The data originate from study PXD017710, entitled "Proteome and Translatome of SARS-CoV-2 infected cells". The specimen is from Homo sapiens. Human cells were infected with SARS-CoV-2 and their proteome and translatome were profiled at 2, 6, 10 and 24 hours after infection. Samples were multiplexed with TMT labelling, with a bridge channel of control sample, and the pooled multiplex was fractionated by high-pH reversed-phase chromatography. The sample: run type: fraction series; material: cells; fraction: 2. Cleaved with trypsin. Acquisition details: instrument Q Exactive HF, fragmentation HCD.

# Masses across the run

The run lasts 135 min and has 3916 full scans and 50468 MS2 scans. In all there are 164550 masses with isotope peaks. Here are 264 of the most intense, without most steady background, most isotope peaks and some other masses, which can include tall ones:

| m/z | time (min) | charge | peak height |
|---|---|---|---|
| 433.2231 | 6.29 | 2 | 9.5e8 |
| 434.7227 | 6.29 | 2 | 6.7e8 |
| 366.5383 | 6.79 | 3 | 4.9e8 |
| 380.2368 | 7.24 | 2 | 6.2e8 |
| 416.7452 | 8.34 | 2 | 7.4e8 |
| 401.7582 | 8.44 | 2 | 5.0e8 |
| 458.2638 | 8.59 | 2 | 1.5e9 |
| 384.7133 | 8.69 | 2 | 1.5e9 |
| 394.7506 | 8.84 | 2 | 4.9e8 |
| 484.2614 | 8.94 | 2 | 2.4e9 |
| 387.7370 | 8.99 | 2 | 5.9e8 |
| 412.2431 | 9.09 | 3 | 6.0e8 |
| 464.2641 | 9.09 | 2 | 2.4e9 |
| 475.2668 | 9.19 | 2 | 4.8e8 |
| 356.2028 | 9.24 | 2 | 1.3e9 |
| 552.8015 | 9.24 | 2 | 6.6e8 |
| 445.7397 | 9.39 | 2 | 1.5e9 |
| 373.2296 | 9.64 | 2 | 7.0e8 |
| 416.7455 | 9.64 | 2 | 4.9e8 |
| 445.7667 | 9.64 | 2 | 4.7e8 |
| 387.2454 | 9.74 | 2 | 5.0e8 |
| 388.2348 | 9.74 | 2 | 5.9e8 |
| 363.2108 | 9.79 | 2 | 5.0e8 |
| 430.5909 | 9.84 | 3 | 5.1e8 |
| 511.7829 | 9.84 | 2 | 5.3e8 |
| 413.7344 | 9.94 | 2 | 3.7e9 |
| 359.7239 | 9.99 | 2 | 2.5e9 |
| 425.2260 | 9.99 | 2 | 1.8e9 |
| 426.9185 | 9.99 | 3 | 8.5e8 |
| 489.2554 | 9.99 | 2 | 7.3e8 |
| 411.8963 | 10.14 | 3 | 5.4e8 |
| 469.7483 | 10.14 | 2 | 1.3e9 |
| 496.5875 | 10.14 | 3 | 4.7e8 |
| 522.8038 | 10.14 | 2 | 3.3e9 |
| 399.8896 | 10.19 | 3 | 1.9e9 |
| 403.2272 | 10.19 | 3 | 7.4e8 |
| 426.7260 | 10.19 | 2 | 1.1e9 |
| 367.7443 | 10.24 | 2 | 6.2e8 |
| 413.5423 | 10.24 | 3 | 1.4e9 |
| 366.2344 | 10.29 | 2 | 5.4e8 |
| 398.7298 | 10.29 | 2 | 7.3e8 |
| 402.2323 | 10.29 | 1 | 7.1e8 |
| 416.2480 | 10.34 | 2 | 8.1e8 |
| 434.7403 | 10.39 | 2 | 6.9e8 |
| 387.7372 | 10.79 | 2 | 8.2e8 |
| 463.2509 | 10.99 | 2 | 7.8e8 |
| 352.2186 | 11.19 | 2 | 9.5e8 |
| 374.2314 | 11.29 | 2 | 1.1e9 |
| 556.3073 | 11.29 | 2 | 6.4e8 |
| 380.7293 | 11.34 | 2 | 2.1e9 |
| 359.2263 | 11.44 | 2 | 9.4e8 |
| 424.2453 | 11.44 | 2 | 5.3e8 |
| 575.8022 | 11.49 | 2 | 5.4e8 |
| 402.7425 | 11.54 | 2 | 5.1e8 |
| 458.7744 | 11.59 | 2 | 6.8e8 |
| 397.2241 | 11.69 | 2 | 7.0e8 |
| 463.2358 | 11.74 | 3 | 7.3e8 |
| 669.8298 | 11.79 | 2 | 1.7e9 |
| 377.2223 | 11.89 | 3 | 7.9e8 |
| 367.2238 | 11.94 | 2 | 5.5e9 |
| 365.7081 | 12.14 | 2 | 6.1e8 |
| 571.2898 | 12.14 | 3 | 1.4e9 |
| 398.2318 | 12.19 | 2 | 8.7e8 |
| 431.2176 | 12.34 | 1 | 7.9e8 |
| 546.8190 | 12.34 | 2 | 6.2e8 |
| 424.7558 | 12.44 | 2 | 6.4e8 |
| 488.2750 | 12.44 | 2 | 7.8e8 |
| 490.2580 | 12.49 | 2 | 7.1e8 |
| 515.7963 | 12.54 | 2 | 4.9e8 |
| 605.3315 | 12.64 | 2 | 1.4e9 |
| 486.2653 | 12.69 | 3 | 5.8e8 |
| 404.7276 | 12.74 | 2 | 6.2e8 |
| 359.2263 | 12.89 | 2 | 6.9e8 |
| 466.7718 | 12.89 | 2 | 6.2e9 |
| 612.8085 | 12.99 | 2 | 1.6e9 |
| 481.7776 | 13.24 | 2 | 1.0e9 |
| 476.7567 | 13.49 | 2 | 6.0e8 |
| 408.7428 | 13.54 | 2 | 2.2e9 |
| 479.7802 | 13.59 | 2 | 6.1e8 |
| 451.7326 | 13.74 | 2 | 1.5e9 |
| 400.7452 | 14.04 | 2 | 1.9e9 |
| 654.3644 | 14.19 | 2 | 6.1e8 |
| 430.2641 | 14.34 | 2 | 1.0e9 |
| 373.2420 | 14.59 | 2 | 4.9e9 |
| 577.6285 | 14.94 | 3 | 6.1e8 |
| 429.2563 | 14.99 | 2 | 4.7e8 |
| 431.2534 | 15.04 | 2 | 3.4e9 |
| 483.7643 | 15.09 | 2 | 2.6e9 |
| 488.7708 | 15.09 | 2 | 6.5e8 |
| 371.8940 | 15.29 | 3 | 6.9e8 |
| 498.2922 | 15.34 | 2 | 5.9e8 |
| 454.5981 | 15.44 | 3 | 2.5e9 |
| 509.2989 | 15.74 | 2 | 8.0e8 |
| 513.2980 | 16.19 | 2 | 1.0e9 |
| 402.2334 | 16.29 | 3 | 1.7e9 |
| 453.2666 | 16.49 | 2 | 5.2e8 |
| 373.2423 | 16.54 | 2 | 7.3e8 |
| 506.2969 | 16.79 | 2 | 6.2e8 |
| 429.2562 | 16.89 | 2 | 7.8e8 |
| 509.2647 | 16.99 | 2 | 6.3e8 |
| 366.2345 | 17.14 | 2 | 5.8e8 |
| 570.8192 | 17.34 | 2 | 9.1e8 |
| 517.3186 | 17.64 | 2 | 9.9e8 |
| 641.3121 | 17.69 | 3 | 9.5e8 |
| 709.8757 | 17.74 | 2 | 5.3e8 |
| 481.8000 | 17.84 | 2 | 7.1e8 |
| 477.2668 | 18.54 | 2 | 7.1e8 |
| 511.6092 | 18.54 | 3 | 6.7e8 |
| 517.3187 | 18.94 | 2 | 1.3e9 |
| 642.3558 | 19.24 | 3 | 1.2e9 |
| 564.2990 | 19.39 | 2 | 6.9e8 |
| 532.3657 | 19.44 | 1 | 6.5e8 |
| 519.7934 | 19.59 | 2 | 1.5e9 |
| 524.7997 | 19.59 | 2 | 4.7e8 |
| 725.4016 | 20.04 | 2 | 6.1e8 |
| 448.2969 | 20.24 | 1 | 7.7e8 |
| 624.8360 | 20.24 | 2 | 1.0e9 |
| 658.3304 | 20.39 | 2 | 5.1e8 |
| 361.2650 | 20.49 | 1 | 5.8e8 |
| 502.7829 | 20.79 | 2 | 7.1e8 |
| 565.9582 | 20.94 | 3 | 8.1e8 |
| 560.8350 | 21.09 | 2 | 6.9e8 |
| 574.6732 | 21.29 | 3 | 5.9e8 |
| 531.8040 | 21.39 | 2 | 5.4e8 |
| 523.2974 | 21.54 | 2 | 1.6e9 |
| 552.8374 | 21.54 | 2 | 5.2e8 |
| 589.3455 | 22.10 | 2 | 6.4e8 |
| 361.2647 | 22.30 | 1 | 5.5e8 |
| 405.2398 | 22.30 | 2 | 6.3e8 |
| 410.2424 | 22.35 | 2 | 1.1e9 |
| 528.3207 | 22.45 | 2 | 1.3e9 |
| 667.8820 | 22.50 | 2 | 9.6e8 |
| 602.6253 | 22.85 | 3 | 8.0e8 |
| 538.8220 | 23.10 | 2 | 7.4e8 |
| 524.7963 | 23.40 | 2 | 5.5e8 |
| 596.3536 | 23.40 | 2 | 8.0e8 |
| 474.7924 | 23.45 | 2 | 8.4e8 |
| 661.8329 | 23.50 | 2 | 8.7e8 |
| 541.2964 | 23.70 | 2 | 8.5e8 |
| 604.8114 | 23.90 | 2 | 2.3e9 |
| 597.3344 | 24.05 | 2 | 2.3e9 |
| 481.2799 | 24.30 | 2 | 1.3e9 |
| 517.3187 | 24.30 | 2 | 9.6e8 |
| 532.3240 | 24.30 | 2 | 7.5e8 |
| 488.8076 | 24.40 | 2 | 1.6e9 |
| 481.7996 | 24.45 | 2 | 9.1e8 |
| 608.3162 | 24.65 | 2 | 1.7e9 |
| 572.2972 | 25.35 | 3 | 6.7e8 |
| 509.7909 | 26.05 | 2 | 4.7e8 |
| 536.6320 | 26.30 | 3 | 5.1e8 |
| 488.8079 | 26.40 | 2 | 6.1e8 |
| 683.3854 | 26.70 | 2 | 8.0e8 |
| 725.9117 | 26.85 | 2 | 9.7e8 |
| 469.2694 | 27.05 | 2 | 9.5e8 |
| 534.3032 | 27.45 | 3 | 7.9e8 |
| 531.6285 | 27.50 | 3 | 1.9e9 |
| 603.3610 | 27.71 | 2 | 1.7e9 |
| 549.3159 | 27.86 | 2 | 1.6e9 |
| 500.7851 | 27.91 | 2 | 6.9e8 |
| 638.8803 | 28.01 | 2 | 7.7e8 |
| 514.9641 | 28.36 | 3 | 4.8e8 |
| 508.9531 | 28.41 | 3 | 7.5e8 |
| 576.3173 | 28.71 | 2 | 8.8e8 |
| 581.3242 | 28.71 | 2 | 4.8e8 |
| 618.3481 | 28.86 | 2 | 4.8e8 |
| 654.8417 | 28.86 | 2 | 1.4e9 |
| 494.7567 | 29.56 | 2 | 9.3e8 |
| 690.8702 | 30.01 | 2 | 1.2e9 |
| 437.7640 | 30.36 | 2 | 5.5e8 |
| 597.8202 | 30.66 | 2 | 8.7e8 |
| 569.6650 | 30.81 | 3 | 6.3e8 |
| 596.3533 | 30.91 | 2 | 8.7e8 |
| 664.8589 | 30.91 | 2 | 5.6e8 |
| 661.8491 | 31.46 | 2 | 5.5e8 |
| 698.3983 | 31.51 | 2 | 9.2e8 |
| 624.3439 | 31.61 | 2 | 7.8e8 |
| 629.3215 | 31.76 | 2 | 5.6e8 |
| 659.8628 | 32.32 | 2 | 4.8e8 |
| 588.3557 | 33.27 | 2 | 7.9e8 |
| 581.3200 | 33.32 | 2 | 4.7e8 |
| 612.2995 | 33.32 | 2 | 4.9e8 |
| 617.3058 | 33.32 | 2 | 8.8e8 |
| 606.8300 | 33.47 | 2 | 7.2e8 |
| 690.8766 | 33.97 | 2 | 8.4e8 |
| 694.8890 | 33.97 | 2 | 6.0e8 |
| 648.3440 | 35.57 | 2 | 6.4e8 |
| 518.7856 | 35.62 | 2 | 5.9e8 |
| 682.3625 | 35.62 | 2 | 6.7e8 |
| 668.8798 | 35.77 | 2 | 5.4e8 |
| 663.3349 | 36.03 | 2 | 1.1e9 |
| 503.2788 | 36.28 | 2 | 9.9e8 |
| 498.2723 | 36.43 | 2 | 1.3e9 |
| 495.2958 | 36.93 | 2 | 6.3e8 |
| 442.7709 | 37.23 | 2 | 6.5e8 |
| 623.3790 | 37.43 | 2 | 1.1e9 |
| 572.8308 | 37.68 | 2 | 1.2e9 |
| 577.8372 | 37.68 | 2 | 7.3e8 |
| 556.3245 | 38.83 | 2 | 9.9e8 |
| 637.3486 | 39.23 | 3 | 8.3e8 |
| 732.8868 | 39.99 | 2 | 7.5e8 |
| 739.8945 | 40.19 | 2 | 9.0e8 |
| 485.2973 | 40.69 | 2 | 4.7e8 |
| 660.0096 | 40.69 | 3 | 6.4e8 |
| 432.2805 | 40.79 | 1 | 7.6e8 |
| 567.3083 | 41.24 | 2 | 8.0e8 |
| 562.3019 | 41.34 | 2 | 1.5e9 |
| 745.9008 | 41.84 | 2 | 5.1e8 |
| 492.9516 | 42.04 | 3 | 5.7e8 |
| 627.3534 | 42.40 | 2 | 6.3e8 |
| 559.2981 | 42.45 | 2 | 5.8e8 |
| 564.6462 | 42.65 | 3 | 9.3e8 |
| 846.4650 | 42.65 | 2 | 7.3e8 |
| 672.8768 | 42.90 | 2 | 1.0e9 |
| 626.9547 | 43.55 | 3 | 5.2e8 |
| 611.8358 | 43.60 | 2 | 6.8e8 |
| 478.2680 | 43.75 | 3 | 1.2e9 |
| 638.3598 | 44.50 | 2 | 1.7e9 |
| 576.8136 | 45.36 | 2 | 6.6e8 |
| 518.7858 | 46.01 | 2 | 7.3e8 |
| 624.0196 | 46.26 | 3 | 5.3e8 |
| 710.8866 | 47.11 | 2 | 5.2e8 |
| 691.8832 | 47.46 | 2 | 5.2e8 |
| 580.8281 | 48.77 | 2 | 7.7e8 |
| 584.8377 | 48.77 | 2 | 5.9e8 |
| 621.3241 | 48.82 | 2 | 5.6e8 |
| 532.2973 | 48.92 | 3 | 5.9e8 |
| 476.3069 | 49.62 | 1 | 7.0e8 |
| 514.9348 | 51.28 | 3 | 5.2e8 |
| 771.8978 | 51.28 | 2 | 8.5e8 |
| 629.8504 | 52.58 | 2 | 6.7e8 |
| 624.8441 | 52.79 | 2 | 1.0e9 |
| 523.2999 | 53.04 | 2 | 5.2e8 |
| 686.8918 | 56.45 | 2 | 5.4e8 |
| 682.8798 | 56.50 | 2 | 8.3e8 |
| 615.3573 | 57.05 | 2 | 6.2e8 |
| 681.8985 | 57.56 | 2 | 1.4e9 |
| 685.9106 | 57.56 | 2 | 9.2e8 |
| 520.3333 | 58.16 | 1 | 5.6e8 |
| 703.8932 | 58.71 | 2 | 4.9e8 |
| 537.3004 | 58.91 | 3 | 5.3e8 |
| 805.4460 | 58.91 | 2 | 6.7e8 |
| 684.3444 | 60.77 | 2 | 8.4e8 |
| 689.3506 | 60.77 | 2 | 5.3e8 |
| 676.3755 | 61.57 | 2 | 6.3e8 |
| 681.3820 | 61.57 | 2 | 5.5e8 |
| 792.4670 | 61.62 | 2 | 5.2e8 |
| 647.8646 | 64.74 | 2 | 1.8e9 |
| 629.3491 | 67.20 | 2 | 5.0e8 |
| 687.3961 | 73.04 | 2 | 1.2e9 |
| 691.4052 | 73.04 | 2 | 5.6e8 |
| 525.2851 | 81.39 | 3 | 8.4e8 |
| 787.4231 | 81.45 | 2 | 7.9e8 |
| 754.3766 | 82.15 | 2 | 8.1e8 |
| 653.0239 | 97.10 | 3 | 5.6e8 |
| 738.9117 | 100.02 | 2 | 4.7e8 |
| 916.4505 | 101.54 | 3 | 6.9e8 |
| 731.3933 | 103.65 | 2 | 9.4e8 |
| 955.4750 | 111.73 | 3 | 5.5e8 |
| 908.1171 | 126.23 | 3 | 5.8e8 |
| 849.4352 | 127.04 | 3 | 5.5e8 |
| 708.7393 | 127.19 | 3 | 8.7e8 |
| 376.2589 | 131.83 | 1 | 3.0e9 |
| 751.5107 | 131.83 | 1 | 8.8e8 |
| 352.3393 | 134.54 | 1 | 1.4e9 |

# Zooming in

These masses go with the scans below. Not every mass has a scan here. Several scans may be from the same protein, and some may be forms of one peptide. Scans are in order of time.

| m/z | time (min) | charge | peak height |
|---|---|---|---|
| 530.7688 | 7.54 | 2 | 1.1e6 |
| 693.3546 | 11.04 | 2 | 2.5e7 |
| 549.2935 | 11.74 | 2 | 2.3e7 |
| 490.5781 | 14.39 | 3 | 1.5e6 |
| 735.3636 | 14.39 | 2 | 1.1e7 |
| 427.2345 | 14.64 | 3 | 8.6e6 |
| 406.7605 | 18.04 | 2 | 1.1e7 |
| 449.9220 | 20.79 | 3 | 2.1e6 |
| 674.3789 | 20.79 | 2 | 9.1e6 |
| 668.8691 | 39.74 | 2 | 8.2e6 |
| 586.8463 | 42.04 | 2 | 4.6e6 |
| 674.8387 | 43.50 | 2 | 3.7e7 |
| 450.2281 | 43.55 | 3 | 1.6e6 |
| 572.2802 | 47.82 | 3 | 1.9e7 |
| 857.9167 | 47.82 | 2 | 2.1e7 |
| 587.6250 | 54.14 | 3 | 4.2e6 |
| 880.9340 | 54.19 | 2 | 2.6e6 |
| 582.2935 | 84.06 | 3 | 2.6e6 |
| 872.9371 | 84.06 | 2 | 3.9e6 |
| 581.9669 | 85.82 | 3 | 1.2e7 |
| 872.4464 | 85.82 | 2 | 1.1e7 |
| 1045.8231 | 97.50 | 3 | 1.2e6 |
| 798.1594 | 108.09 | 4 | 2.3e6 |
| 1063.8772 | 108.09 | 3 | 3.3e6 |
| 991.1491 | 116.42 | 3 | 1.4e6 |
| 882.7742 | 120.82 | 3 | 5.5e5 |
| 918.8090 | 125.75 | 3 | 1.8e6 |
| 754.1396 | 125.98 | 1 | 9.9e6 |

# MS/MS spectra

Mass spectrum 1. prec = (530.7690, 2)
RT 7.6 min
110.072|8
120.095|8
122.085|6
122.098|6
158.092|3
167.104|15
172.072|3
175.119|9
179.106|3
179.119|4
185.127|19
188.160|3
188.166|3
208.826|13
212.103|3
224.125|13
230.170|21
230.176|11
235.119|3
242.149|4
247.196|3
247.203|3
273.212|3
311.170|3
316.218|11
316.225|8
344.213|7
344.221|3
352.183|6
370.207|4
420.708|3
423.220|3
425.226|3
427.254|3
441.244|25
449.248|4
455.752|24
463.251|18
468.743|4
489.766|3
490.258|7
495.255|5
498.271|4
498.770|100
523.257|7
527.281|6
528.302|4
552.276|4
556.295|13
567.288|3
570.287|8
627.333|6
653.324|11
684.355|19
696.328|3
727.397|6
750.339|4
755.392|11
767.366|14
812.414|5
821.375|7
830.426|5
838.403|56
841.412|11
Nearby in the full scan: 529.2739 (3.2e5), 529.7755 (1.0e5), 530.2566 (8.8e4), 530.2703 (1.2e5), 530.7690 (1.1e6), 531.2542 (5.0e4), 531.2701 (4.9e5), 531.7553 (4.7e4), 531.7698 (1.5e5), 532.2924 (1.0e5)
Fragment annotation: no assignments
Ranking: not identified

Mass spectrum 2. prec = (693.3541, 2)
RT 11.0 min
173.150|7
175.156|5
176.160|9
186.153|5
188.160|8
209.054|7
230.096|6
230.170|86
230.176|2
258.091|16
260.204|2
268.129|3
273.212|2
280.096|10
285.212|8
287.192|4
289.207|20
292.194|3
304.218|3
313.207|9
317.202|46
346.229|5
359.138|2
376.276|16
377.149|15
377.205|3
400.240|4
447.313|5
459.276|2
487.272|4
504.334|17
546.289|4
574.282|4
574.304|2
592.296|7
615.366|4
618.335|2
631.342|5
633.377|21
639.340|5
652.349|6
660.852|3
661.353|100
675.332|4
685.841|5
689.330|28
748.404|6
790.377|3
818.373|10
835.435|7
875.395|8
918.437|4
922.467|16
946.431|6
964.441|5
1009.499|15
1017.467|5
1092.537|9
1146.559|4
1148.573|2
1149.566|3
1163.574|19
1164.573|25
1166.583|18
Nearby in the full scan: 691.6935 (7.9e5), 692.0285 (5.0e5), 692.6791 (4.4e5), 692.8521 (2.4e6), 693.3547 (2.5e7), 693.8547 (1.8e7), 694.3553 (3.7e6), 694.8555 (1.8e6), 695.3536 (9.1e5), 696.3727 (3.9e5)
Fragment annotation:
ion	m/z
whole tag	230.170
y1	376.276
b1	377.205
b2-CH4SO	400.240
y2	447.313
b3-CH4SO	487.272
y3	504.334
b4-CH4SO	574.304
y4-H2O	615.366
y4	633.377
precursor-CH4SO++	661.353
b5-CH4SO	689.330
y5	748.404
b6-CH4SO	818.373
y6	835.435
b7-CH4SO	875.395
y7	922.467
b8-CH4SO	946.431
y8	1009.499
Ranking:
1) [TMT6plex]-M[Oxidation]SSSDEGAK[TMT6plex]: almost certain

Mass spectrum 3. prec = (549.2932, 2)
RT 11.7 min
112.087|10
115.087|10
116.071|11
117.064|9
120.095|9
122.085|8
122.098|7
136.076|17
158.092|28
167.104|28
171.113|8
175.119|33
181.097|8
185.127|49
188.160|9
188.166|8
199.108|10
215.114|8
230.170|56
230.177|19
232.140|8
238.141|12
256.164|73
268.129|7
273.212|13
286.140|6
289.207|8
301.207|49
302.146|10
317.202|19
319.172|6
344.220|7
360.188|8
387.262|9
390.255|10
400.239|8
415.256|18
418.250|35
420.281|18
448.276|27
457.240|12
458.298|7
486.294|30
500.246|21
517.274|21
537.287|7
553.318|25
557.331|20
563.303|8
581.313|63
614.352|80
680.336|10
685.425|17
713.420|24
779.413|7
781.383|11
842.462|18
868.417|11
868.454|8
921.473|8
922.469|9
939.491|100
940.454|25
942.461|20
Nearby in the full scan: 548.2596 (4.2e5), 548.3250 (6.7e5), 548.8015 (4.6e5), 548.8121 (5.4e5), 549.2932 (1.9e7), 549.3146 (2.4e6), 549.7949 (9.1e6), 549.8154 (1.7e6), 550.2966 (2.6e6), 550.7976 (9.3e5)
Fragment annotation:
ion	m/z
R-NH3 immonium	112.087
Y immonium	136.076
y1-NH3	158.092
y1	175.119
y2-NH3	215.114
whole tag	230.170
y2	232.140
internal-PTS-H2O	268.129
internal-PTS	286.140
a1	289.207
y3-NH3	302.146
b1	317.202
y3	319.172
a2	390.255
b2-H2O	400.239
b2	418.250
y5-NH3	500.246
y5	517.274
a3	553.318
b3-H2O	563.303
b3	581.313
y6	680.336
b5	779.413
y7	781.383
Ranking:
1) [TMT6plex]-STYPTSGR: almost certain

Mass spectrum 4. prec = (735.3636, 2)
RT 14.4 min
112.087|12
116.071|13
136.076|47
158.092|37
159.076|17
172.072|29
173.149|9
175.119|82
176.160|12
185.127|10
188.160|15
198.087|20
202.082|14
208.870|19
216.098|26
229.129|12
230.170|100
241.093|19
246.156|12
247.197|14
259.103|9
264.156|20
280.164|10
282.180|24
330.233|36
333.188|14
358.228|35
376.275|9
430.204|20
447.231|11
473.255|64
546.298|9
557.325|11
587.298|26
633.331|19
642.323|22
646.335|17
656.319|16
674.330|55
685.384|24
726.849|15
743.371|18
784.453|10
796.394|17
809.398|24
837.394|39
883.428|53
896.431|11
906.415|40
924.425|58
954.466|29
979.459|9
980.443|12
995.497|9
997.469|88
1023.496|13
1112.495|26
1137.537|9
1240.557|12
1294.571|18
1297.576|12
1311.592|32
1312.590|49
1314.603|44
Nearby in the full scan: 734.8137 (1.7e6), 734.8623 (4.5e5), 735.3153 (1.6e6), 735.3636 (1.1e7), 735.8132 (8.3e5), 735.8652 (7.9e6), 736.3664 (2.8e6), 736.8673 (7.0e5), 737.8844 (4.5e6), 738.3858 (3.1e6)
Fragment annotation:
ion	m/z
R-NH3 immonium	112.087
Y immonium	136.076
y1-NH3	158.092
internal-SA	159.076
y1	175.119
internal-NS	202.082
y2-NH3	229.129
whole tag	230.170
y2	246.156
a1	330.233
y3	333.188
b1	358.228
y4-NH3	430.204
y4	447.231
b2	473.255
y5	546.298
b3	587.298
y6	633.331
a4	646.335
b4-H2O	656.319
b4	674.330
precursor-NH3++	726.849
y7	796.394
a5	809.398
b5	837.394
y8	883.428
a6	896.431
b6-H2O	906.415
b6	924.425
y9-H2O	979.459
y9-NH3	980.443
a7	995.497
y9	997.469
b7	1023.496
y10	1112.495
b8	1137.537
Ranking:
1) [TMT6plex]-QDNSYSVNSAR: almost certain

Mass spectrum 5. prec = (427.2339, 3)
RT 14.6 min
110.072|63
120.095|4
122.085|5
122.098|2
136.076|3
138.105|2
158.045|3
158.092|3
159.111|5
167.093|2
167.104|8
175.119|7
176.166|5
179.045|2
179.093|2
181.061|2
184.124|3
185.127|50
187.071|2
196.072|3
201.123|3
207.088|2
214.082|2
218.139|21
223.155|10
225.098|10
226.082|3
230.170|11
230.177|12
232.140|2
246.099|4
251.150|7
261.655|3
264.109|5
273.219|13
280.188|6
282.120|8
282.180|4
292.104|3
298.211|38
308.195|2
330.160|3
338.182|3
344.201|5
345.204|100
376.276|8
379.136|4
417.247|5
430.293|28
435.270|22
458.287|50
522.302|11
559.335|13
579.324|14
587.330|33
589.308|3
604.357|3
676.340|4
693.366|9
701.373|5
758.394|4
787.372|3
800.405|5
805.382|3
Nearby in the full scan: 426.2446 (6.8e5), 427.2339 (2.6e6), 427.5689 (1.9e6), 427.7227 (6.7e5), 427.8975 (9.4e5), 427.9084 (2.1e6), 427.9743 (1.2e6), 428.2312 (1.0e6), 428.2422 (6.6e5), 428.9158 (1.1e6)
Fragment annotation:
ion	m/z
Y immonium	136.076
y1-NH3	158.092
y1	175.119
whole tag	230.170
y2	338.182
a3	559.335
y4	579.324
b3	587.330
y5-NH3	676.340
y5	693.366
b4	701.373
Ranking:
1) [TMT6plex]-ELDNLQYR: highly likely

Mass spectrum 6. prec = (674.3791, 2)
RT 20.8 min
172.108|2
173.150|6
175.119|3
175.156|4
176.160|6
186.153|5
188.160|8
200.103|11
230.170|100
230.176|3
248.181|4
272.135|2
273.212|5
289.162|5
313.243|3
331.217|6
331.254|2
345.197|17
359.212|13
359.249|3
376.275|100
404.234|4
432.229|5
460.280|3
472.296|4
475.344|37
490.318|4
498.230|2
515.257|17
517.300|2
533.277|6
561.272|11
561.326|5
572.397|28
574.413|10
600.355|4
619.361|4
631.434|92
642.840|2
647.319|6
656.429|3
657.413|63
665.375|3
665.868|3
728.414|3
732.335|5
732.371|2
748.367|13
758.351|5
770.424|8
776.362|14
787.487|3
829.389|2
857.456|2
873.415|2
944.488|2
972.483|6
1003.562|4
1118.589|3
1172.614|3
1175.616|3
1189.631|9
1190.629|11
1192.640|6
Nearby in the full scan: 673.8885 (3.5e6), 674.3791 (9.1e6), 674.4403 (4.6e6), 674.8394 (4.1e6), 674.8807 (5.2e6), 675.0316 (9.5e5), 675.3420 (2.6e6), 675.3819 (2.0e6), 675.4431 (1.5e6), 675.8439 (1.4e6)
Fragment annotation:
ion	m/z
whole tag	230.170
b1	345.197
y1-NH3	359.249
y1	376.275
a2	404.234
b2	432.229
y2	475.344
a3	533.277
b3	561.272
y3	572.397
precursor-H2O++	665.375
precursor-NH3++	665.868
a5	748.367
b5-H2O	758.351
b5	776.362
y5	787.487
b6	873.415
a7	944.488
b7	972.483
y7	1003.562
Ranking:
1) [TMT6plex]-DSENTPVK[TMT6plex]: almost certain

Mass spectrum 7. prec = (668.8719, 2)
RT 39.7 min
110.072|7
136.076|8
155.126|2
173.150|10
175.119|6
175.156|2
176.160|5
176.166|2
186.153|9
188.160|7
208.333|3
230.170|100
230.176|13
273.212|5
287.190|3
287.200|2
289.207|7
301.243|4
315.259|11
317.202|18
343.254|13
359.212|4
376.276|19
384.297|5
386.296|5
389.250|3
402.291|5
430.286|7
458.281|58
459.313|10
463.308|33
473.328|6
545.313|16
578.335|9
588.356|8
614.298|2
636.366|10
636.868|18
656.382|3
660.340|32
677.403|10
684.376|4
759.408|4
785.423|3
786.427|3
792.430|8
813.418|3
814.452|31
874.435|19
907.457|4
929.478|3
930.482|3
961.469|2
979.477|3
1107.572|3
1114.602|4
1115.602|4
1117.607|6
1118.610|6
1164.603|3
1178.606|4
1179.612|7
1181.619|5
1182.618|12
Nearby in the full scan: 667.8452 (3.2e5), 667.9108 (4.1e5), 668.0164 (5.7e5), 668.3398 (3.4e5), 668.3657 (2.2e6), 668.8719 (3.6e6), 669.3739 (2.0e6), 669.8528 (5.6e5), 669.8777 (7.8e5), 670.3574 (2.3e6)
Fragment annotation:
ion	m/z
whole tag	230.170
a1	289.207
b1	317.202
y1	376.276
a2	402.291
b2	430.286
y2	463.308
b3	545.313
y3	578.335
b4	660.340
y4	677.403
b5	759.408
y5	792.430
b6	874.435
y6	907.457
b7	961.469
Ranking:
1) [TMT6plex]-SIDDVDSK[TMT6plex]: almost certain

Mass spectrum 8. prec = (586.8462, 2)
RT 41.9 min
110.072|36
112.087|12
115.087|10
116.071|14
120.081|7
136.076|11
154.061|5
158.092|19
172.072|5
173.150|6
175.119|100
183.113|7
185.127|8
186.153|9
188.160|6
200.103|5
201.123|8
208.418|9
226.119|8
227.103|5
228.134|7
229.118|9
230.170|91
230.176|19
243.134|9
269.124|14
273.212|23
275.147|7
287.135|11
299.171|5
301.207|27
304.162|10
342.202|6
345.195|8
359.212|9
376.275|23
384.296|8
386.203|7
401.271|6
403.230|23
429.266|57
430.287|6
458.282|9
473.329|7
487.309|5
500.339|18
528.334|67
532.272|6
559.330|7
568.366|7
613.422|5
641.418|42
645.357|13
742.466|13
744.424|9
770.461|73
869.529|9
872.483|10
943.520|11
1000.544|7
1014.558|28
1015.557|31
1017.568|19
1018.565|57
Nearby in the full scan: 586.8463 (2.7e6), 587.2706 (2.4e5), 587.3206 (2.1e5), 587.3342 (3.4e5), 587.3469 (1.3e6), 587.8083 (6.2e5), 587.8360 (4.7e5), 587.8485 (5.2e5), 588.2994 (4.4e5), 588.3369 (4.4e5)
Fragment annotation:
ion	m/z
R-NH3 immonium	112.087
y1-NH3	158.092
y1	175.119
internal-EV-CO	201.123
internal-QV	228.134
internal-EV	229.118
whole tag	230.170
internal-LE	243.134
a1	273.212
y2-NH3	287.135
b1	301.207
y2	304.162
internal-VLE	342.202
y3-NH3	386.203
a2	401.271
y3	403.230
b2	429.266
a3	500.339
b3	528.334
y4	532.272
a4	613.422
b4	641.418
y5	645.357
a5	742.466
y6	744.424
b5	770.461
b6	869.529
y7	872.483
Ranking:
1) [TMT6plex]-AQVLEVER: almost certain

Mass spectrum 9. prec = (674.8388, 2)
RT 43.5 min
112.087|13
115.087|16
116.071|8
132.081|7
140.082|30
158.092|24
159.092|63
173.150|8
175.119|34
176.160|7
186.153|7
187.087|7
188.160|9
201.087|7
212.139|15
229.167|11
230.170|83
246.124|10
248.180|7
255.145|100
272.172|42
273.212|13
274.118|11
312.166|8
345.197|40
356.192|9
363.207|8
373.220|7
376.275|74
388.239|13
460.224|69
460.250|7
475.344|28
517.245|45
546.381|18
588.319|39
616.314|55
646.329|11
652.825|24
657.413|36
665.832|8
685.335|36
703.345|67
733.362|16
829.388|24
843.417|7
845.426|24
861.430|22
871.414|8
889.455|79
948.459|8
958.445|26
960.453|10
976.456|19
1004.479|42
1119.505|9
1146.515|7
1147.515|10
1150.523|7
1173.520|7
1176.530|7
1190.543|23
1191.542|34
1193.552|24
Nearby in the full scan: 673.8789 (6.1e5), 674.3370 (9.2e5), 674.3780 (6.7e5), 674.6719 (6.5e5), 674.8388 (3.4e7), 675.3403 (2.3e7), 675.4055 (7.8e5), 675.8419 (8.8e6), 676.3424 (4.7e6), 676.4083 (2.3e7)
Fragment annotation:
ion	m/z
R-NH3 immonium	112.087
y1-NH3	158.092
W immonium	159.092
y1	175.119
whole tag	230.170
internal-SW-CO	246.124
y2-NH3	255.145
y2	272.172
internal-SW	274.118
b1	345.197
y3-NH3	356.192
y3	373.220
b2	460.224
y4	460.250
b3	517.245
a4	588.319
b4	616.314
y5	646.329
precursor-H2O++	665.832
b5-H2O	685.335
b5	703.345
y6	733.362
b6-H2O	871.414
y8	889.455
a7	948.459
b7-H2O	958.445
b7	976.456
y9	1004.479
Ranking:
1) [TMT6plex]-DDGVSWSTPR: almost certain

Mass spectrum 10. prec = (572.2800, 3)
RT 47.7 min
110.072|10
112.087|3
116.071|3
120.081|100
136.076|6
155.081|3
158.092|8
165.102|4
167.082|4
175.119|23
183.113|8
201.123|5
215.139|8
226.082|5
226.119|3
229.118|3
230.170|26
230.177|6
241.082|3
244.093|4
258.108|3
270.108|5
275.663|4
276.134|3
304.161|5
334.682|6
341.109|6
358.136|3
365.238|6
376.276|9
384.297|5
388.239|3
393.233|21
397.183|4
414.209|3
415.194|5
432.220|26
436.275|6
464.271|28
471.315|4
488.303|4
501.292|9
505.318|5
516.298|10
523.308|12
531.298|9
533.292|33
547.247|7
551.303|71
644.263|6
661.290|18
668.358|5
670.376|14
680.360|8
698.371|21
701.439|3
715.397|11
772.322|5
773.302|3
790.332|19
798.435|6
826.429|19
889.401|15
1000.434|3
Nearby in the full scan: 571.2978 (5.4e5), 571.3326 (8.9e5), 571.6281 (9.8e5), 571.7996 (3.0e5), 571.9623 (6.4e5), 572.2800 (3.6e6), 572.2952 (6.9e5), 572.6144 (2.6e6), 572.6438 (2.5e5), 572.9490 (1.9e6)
Fragment annotation:
ion	m/z
R-NH3 immonium	112.087
F immonium	120.081
Y immonium	136.076
y1-NH3	158.092
y1	175.119
internal-VE-CO	201.123
internal-EN-H2O	226.082
internal-VE	229.118
whole tag	230.170
internal-EN	244.093
internal-QE	258.108
internal-FQ	276.134
y2	304.161
internal-NDQ	358.136
a1	365.238
b1	393.233
y3-H2O	414.209
y3-NH3	415.194
y3	432.220
a2	436.275
b2	464.271
a3	523.308
b3-H2O	533.292
y4	547.247
b3	551.303
y5-NH3	644.263
y5	661.290
a4	670.376
b4-H2O	680.360
b4	698.371
y6-H2O	772.322
y6-NH3	773.302
y6	790.332
a5	798.435
b5	826.429
y7	889.401
y8-NH3	1000.434
Ranking:
1) [TMT6plex]-YASFQVENDQER: almost certain

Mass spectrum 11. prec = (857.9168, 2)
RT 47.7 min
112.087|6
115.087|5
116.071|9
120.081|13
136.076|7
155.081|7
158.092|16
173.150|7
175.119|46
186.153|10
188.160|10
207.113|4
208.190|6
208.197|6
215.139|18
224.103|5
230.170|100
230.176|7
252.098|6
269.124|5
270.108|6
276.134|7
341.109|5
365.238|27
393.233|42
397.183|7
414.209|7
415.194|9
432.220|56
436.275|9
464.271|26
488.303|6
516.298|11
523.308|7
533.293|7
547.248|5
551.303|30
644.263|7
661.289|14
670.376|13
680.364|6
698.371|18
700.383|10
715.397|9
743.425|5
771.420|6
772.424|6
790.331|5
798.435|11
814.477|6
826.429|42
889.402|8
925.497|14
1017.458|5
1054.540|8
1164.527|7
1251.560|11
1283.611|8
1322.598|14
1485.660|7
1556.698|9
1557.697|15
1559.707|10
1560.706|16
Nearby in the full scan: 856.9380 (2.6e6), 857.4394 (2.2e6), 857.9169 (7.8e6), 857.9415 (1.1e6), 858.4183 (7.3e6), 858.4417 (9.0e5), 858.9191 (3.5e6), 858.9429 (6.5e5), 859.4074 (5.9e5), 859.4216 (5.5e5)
The same neutral mass as scan 10, in a different charge state and at about the same time. Recurring here: scan 10's b4, b5, y1, y3, y4, y5, y6 and y7.
Fragment annotation:
ion	m/z
R-NH3 immonium	112.087
F immonium	120.081
Y immonium	136.076
y1-NH3	158.092
y1	175.119
whole tag	230.170
internal-FQ	276.134
a1	365.238
b1	393.233
y3-H2O	414.209
y3-NH3	415.194
y3	432.220
a2	436.275
b2	464.271
a3	523.308
b3-H2O	533.293
y4	547.248
b3	551.303
y5-NH3	644.263
y5	661.289
a4	670.376
b4-H2O	680.364
b4	698.371
y6	790.331
a5	798.435
b5	826.429
y7	889.402
b6	925.497
y8	1017.458
b7	1054.540
y9	1164.527
y10	1251.560
b9	1283.611
y11	1322.598
Ranking:
1) [TMT6plex]-YASFQVENDQER: almost certain

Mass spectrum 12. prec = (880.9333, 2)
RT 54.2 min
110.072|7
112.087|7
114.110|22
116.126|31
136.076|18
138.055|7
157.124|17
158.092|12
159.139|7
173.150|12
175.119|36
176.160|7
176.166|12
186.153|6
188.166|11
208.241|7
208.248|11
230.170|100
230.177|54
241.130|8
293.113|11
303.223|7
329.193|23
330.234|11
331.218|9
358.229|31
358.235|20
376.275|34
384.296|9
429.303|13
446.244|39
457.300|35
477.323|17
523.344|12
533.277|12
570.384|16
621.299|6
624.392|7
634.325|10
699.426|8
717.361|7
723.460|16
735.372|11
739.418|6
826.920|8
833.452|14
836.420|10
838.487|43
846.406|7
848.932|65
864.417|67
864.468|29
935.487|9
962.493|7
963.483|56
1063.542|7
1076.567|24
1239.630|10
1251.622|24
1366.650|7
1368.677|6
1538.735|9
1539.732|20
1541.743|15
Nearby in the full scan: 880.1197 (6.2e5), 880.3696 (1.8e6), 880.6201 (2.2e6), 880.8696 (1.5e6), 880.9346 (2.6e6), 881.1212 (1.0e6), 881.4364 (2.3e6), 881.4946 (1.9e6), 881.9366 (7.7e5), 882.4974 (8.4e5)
Fragment annotation:
ion	m/z
R-NH3 immonium	112.087
Y immonium	136.076
y1-NH3	158.092
y1	175.119
whole tag	230.170
a1	303.223
y3-CH4SO	329.193
b1	331.218
b2	446.244
b3	533.277
y5-CH4SO	621.299
b4	634.325
b5-H2O	717.361
b5	735.372
y7-CH4SO	833.452
a6	836.420
b6-H2O	846.406
precursor-CH4SO++	848.932
b6	864.417
a7	935.487
y8-CH4SO	962.493
b7	963.483
y9-CH4SO	1063.542
b8	1076.567
b9	1239.630
y11-CH4SO	1251.622
y12-CH4SO	1366.650
b10	1368.677
Ranking:
1) [TMT6plex]-TDSTTEVIYEAM[Oxidation]R: almost certain

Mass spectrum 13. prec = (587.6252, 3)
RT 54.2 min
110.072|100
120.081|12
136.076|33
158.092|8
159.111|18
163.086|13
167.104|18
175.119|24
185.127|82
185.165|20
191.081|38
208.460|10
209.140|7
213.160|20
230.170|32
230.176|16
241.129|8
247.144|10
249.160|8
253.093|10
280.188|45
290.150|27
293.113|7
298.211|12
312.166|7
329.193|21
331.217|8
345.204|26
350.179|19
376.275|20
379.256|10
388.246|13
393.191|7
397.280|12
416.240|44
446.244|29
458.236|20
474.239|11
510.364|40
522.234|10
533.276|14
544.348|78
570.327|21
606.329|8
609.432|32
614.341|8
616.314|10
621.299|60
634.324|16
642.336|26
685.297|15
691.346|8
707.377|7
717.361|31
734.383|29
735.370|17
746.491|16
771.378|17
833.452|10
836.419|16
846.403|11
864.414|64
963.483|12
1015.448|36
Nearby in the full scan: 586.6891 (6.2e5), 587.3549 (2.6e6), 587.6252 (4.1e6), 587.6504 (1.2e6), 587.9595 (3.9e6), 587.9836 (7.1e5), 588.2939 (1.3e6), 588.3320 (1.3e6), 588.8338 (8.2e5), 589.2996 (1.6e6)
Same neutral mass as scan 12, in a different charge state and at about the same time. Recurring here: scan 12's b1, b2, b3, b4, b5, b6, b7 and y1.
Fragment annotation:
ion	m/z
Y immonium	136.076
y1-NH3	158.092
y1	175.119
whole tag	230.170
y3-CH4SO	329.193
b1	331.217
y3	393.191
b2	446.244
y4-CH4SO	458.236
y4	522.234
b3	533.276
a4	606.329
b4-H2O	616.314
y5-CH4SO	621.299
b4	634.324
y5	685.297
a5	707.377
b5-H2O	717.361
y6-CH4SO	734.383
b5	735.370
y7-CH4SO	833.452
a6	836.419
b6-H2O	846.403
b6	864.414
b7	963.483
Ranking:
1) [TMT6plex]-TDSTTEVIYEAM[Oxidation]R: almost certain

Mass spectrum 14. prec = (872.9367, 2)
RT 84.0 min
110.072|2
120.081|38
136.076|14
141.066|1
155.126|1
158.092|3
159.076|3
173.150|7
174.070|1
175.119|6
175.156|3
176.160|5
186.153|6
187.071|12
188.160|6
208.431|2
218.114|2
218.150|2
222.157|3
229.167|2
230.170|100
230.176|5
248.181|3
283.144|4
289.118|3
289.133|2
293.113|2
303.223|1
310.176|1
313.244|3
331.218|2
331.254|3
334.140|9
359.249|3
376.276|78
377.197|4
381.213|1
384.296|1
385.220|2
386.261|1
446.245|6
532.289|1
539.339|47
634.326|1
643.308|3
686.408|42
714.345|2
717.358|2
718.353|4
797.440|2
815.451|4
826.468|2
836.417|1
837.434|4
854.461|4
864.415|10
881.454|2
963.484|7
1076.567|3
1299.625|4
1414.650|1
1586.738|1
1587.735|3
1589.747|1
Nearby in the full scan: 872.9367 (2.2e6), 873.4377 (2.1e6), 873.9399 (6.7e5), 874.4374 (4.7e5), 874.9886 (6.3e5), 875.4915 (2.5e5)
Against scan 12, this peptide measures about 15.99 Da lighter. The peaks in common include scan 12's b1, b2, b4, b6, b7, b8 and y1.
Fragment annotation:
ion	m/z
Y immonium	136.076
y1-NH3	158.092
y1	175.119
whole tag	230.170
y2-NH3	289.133
a1	303.223
b1	331.218
y3	377.197
b2	446.245
b4	634.326
b5-H2O	717.358
a6	836.417
b6	864.415
y7	881.454
b7	963.484
b8	1076.567
y11	1299.625
y12	1414.650
Ranking:
1) [TMT6plex]-TDSTTEVIYEAMR: highly likely

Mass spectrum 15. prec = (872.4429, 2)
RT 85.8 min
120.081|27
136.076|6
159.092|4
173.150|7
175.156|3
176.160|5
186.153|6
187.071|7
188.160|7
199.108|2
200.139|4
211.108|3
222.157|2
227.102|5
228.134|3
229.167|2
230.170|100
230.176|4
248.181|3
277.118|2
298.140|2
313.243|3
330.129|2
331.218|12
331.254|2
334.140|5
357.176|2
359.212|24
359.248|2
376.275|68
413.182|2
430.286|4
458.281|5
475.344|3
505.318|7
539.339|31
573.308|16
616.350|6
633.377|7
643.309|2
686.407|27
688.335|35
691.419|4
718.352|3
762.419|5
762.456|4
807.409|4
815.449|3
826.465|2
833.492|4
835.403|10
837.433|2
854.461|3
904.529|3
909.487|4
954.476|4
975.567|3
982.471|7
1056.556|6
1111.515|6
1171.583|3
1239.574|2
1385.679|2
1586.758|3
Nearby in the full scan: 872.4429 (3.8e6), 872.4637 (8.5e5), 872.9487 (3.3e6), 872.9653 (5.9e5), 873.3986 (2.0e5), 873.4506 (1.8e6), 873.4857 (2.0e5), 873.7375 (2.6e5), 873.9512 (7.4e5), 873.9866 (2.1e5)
Fragment annotation:
ion	m/z
F immonium	120.081
whole tag	230.170
internal-FE	277.118
internal-VDD	330.129
a1	331.218
b1	359.212
y1-NH3	359.248
y1	376.275
a2	430.286
b2	458.281
y2	505.318
b3	573.308
y3-NH3	616.350
y3	633.377
b4	688.335
y4	762.419
a5	807.409
b5	835.403
y5	909.487
a6	954.476
b6	982.471
y6	1056.556
b7	1111.515
y7	1171.583
b8	1239.574
y9	1385.679
Ranking:
1) [TMT6plex]-EVDDFFEQEK[TMT6plex]: almost certain

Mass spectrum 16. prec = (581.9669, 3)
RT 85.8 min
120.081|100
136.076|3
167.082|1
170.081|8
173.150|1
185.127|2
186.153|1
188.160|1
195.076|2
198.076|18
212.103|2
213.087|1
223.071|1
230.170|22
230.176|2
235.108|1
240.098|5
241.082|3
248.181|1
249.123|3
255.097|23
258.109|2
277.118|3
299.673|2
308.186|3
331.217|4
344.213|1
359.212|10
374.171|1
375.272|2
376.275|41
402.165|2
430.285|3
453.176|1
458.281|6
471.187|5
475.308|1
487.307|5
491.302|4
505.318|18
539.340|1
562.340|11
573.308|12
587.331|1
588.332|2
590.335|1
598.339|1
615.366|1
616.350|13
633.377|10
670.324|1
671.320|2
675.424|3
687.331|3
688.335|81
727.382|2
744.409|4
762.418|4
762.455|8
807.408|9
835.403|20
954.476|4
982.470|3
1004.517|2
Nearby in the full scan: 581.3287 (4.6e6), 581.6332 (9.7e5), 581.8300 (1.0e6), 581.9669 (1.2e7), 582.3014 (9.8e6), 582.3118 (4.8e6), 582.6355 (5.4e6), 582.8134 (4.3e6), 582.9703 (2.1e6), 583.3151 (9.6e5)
Same neutral mass as scan 15, in a different charge state and at about the same time. The peaks in common include that scan's b3, b4, b5, b6, y1, y2, y3 and y4.
Fragment annotation:
ion	m/z
F immonium	120.081
whole tag	230.170
internal-EQ-H2O	240.098
internal-FE-CO	249.123
internal-EQ	258.109
internal-FE	277.118
y3-H2O++	308.186
a1	331.217
b1	359.212
y1	376.275
a2	430.285
b2	458.281
y2-H2O	487.307
y2	505.318
b3	573.308
y3-H2O	615.366
y3-NH3	616.350
y3	633.377
b4-H2O	670.324
b4	688.335
y4-H2O	744.409
y4	762.418
a5	807.408
b5	835.403
a6	954.476
b6	982.470
Ranking:
1) [TMT6plex]-EVDDFFEQEK[TMT6plex]: almost certain

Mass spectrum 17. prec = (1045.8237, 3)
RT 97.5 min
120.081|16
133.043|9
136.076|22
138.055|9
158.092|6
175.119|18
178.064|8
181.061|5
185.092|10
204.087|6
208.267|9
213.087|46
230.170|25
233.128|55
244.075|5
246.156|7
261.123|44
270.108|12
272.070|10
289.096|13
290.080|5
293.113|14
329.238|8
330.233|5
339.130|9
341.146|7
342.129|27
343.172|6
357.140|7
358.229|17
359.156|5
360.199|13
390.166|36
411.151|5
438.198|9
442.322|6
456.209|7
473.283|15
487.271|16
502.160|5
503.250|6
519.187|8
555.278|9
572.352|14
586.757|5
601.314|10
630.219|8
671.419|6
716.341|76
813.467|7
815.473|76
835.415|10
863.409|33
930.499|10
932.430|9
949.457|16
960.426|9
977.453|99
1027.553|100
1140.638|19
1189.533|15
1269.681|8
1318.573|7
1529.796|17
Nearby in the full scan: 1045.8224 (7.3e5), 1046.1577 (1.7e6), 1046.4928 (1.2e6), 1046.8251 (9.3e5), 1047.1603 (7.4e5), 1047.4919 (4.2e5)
Fragment annotation:
ion	m/z
F immonium	120.081
C(cam) immonium	133.043
Y immonium	136.076
y1-NH3	158.092
y1	175.119
internal-PD-CO	185.092
internal-PD	213.087
whole tag	230.170
internal-PY-CO	233.128
y2	246.156
internal-PY	261.123
internal-PDG	270.108
internal-EC[Carbamidomethyl]-H2O	272.070
internal-C[Carbamidomethyl]Q	289.096
internal-EC[Carbamidomethyl]	290.080
internal-YE	293.113
a1	330.233
internal-PDE	342.129
y3-NH3	343.172
internal-PDGS	357.140
b1	358.229
internal-DGSV	359.156
y3	360.199
internal-PYE	390.166
internal-PDGSV	456.209
y4	473.283
b2	487.271
internal-PDEC[Carbamidomethyl]	502.160
internal-PYEL	503.250
internal-PDGSVV	555.278
y5	572.352
b3	601.314
internal-PDEC[Carbamidomethyl]Q	630.219
y6	671.419
b4	716.341
y8	815.473
a5	835.415
b5	863.409
y9	930.499
a6	949.457
b6-NH3	960.426
b6	977.453
y10	1027.553
y11	1140.638
b8	1189.533
y12	1269.681
b9	1318.573
y14	1529.796
Ranking:
1) [TMT6plex]-QENDFNPDEC[Carbamidomethyl]QPYELPDGSVVINAR: almost certain

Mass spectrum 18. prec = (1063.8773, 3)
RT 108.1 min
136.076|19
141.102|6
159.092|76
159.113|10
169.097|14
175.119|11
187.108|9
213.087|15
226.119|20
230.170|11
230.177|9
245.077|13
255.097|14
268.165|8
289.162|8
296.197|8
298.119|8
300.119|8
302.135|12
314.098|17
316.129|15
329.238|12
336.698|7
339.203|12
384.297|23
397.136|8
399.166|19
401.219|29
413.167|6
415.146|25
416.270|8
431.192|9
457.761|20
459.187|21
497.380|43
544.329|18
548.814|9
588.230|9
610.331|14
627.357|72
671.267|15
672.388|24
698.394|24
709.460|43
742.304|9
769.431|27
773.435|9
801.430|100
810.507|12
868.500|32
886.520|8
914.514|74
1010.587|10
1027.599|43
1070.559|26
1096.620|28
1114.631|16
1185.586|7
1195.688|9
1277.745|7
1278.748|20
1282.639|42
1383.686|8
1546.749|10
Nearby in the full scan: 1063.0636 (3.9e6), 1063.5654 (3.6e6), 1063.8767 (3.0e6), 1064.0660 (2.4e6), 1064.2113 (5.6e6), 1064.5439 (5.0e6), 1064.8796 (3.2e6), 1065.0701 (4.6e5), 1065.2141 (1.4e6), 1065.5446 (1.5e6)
Fragment annotation:
ion	m/z
Y immonium	136.076
internal-AP-CO	141.102
internal-SV-CO	159.113
internal-AP	169.097
y1	175.119
internal-SV	187.108
internal-PD	213.087
internal-PQ	226.119
whole tag	230.170
internal-DE	245.077
y2	289.162
internal-PDS	300.119
internal-SVD	302.135
b1	329.238
internal-PQI	339.203
internal-PDSD	415.146
b2	416.270
b3	544.329
y5-NH3	610.331
y5	627.357
b4	672.388
y6	698.394
y7	769.431
a5	773.435
b5	801.430
y8	868.500
a6	886.520
b6	914.514
b7	1027.599
y10	1070.559
b8-H2O	1096.620
b8	1114.631
y11	1185.586
b9-H2O	1195.688
y12	1282.639
y13	1383.686
y14	1546.749
Ranking:
1) [TMT6plex]-VSQQELLSVDESVYTPDSDVAAPQINR: almost certain

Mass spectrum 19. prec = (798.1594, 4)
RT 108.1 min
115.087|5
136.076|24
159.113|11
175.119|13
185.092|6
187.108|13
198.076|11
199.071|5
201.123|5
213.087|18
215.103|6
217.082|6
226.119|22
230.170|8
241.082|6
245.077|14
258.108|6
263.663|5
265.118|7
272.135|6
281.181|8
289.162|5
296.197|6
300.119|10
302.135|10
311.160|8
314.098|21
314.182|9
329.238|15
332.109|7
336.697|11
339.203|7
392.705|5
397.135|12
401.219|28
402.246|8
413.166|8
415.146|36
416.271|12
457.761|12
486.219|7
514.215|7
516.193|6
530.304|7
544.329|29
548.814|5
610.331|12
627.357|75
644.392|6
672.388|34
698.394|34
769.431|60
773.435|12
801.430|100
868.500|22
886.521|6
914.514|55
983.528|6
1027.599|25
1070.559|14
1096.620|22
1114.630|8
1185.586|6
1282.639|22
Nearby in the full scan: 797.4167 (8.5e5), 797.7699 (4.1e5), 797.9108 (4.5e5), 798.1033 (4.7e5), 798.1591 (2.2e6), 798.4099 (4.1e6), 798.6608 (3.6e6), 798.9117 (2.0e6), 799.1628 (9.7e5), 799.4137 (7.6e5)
Same neutral mass as scan 18, in a different charge state and at about the same time. The peaks in common include scan 18's y2, y5, y6, y7, y8, y10, y11 and y12.
Fragment annotation:
ion	m/z
Y immonium	136.076
internal-SV-CO	159.113
y1	175.119
internal-PD-CO	185.092
internal-SV	187.108
internal-ES-H2O	199.071
internal-LS	201.123
internal-PD	213.087
internal-VD	215.103
internal-ES	217.082
internal-PQ	226.119
whole tag	230.170
internal-DE	245.077
internal-QE	258.108
internal-YT	265.118
y2-NH3	272.135
y2	289.162
internal-PDS	300.119
internal-SVD	302.135
internal-DES-H2O	314.098
y5++	314.182
b1	329.238
internal-DES	332.109
internal-PQI	339.203
y3	402.246
internal-PDSD	415.146
b2	416.271
internal-PDSDV	514.215
y4	530.304
b3	544.329
y5-NH3	610.331
y5	627.357
a4	644.392
b4	672.388
y6	698.394
y7	769.431
a5	773.435
b5	801.430
y8	868.500
a6	886.521
b6	914.514
y9	983.528
b7	1027.599
y10	1070.559
b8-H2O	1096.620
b8	1114.630
y11	1185.586
y12	1282.639
Ranking:
1) [TMT6plex]-VSQQELLSVDESVYTPDSDVAAPQINR: almost certain

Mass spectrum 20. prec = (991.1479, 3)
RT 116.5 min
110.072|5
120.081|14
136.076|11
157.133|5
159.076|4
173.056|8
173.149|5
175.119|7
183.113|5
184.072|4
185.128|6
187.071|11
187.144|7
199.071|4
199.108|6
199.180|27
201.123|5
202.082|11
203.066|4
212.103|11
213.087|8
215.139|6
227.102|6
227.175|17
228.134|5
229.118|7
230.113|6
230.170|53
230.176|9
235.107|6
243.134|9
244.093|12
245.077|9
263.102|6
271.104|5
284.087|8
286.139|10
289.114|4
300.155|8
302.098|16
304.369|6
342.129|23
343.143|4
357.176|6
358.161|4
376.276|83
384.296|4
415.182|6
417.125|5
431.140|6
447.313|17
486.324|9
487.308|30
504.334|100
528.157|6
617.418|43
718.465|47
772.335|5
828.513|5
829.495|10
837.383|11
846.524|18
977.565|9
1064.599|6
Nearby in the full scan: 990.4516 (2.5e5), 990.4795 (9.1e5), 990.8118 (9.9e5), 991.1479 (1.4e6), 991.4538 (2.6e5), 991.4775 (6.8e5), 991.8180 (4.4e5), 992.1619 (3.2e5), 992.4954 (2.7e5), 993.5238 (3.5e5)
Fragment annotation: no assignments
Ranking: no confident match

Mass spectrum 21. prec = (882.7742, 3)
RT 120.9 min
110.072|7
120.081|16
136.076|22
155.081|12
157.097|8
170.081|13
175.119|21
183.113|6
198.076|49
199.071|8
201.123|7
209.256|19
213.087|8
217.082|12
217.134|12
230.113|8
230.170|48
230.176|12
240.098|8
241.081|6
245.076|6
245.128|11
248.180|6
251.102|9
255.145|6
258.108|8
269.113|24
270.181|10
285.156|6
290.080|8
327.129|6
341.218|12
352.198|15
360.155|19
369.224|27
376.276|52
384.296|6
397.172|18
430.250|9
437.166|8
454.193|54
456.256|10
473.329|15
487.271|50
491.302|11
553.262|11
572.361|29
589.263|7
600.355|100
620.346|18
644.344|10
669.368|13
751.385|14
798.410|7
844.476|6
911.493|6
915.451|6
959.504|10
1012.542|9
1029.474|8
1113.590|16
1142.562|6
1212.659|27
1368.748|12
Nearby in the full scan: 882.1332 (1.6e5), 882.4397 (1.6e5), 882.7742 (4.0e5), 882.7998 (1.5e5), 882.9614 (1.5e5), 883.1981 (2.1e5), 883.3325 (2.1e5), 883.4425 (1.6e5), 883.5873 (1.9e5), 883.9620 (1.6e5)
Fragment annotation:
ion	m/z
F immonium	120.081
Y immonium	136.076
whole tag	230.170
internal-PFD	360.155
y1	376.276
b2	430.250
b3	487.271
y2	491.302
a4	572.361
internal-PFDTQ	589.263
b4	600.355
y3	620.346
y4	751.385
b6	844.476
b7	959.504
y6	1029.474
y7	1142.562
Ranking:
1) [TMT6plex]-EAGIPFDTQVTDIDYMEDK[TMT6plex] at M+1: almost certain

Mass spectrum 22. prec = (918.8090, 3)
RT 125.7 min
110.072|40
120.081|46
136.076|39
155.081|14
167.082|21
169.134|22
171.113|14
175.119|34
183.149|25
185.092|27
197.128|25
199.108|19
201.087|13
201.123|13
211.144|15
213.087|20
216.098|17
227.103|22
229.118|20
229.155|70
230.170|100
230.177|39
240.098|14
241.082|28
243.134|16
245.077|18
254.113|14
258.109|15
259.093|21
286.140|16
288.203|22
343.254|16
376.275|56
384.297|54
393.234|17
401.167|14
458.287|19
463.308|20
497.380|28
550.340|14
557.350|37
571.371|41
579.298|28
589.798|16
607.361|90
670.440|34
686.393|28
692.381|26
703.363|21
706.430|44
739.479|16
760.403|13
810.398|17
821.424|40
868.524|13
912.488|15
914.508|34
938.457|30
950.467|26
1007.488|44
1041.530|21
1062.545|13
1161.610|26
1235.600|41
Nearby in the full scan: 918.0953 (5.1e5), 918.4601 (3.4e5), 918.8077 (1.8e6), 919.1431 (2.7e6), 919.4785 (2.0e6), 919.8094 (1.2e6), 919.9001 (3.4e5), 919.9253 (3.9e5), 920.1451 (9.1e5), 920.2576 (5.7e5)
Fragment annotation:
ion	m/z
Y immonium	136.076
whole tag	230.170
internal-GID	286.140
y1	376.275
b1	393.234
y2	463.308
y3	550.340
b3	579.298
y4	607.361
b4	692.381
y5	706.430
b5	821.424
b6	950.467
b7	1007.488
b9	1235.600
Ranking:
1) [TMT6plex]-YGELEEGIDVLDSDGNLVGSSK[TMT6plex]: almost certain

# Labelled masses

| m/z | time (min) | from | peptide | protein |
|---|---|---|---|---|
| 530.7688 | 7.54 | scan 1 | unknown | - |
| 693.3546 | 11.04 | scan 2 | [TMT6plex]-M[Oxidation]SSSDEGAK[TMT6plex] | NEU1 |
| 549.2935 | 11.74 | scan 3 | [TMT6plex]-STYPTSGR | SI |
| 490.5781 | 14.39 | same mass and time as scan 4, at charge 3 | [TMT6plex]-QDNSYSVNSAR | SI |
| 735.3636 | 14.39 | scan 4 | [TMT6plex]-QDNSYSVNSAR | SI |
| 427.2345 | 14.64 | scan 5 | [TMT6plex]-ELDNLQYR | TAOK1 (or a close relative) |
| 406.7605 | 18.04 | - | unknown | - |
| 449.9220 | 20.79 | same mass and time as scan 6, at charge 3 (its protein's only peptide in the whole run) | [TMT6plex]-DSENTPVK[TMT6plex] | SMARCC1 (rests on one peptide) |
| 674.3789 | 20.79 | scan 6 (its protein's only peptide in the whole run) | [TMT6plex]-DSENTPVK[TMT6plex] | SMARCC1 (rests on one peptide) |
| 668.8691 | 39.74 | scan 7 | [TMT6plex]-SIDDVDSK[TMT6plex] | PLD1 |
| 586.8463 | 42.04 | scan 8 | [TMT6plex]-AQVLEVER | PLD1 |
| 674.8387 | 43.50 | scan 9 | [TMT6plex]-DDGVSWSTPR | NEU1 |
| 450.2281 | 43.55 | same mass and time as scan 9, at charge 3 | [TMT6plex]-DDGVSWSTPR | NEU1 |
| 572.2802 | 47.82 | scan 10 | [TMT6plex]-YASFQVENDQER | SEC24C |
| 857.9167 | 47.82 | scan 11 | [TMT6plex]-YASFQVENDQER | SEC24C |
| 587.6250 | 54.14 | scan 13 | [TMT6plex]-TDSTTEVIYEAM[Oxidation]R | APPL2 |
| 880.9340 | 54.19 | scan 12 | [TMT6plex]-TDSTTEVIYEAM[Oxidation]R | APPL2 |
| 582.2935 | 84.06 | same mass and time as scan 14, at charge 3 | [TMT6plex]-TDSTTEVIYEAMR | APPL2 |
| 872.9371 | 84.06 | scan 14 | [TMT6plex]-TDSTTEVIYEAMR | APPL2 |
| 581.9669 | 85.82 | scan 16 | [TMT6plex]-EVDDFFEQEK[TMT6plex] | SNX5 |
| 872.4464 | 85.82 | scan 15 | [TMT6plex]-EVDDFFEQEK[TMT6plex] | SNX5 |
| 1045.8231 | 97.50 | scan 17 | [TMT6plex]-QENDFNPDEC[Carbamidomethyl]QPYELPDGSVVINAR | NEU1 |
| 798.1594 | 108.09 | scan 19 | [TMT6plex]-VSQQELLSVDESVYTPDSDVAAPQINR | APPL2 |
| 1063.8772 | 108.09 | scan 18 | [TMT6plex]-VSQQELLSVDESVYTPDSDVAAPQINR | APPL2 |
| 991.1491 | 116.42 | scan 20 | unknown | - |
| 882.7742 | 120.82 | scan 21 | [TMT6plex]-EAGIPFDTQVTDIDYMEDK[TMT6plex] at M+1 | SI |
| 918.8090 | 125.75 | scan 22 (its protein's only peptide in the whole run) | [TMT6plex]-YGELEEGIDVLDSDGNLVGSSK[TMT6plex] | SFXN5 (rests on one peptide) |
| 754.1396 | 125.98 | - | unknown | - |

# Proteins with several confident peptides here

- Scans 2, 9 and 17: 3 peptides of Sialidase-1 (NEU1, Q99519). These scans cover residues 99-107, 176-185 and 256-280 of its 415 residues.
- Scans 3, 4 and 21: 3 peptides of Sucrase-isomaltase, intestinal (SI, P14410). These scans cover residues 377-395, 979-989 and 1485-1492 of its 1827 residues.
- Scans 7 and 8: 2 peptides of Phospholipase D1 (PLD1, Q13393). These scans cover residues 83-90 and 540-547 of its 1074 residues.
- Scans 12, 13, 14, 18 and 19: 2 peptides of DCC-interacting protein 13-beta (APPL2, Q8NEU8). These scans cover residues 249-275 and 506-518 of its 664 residues.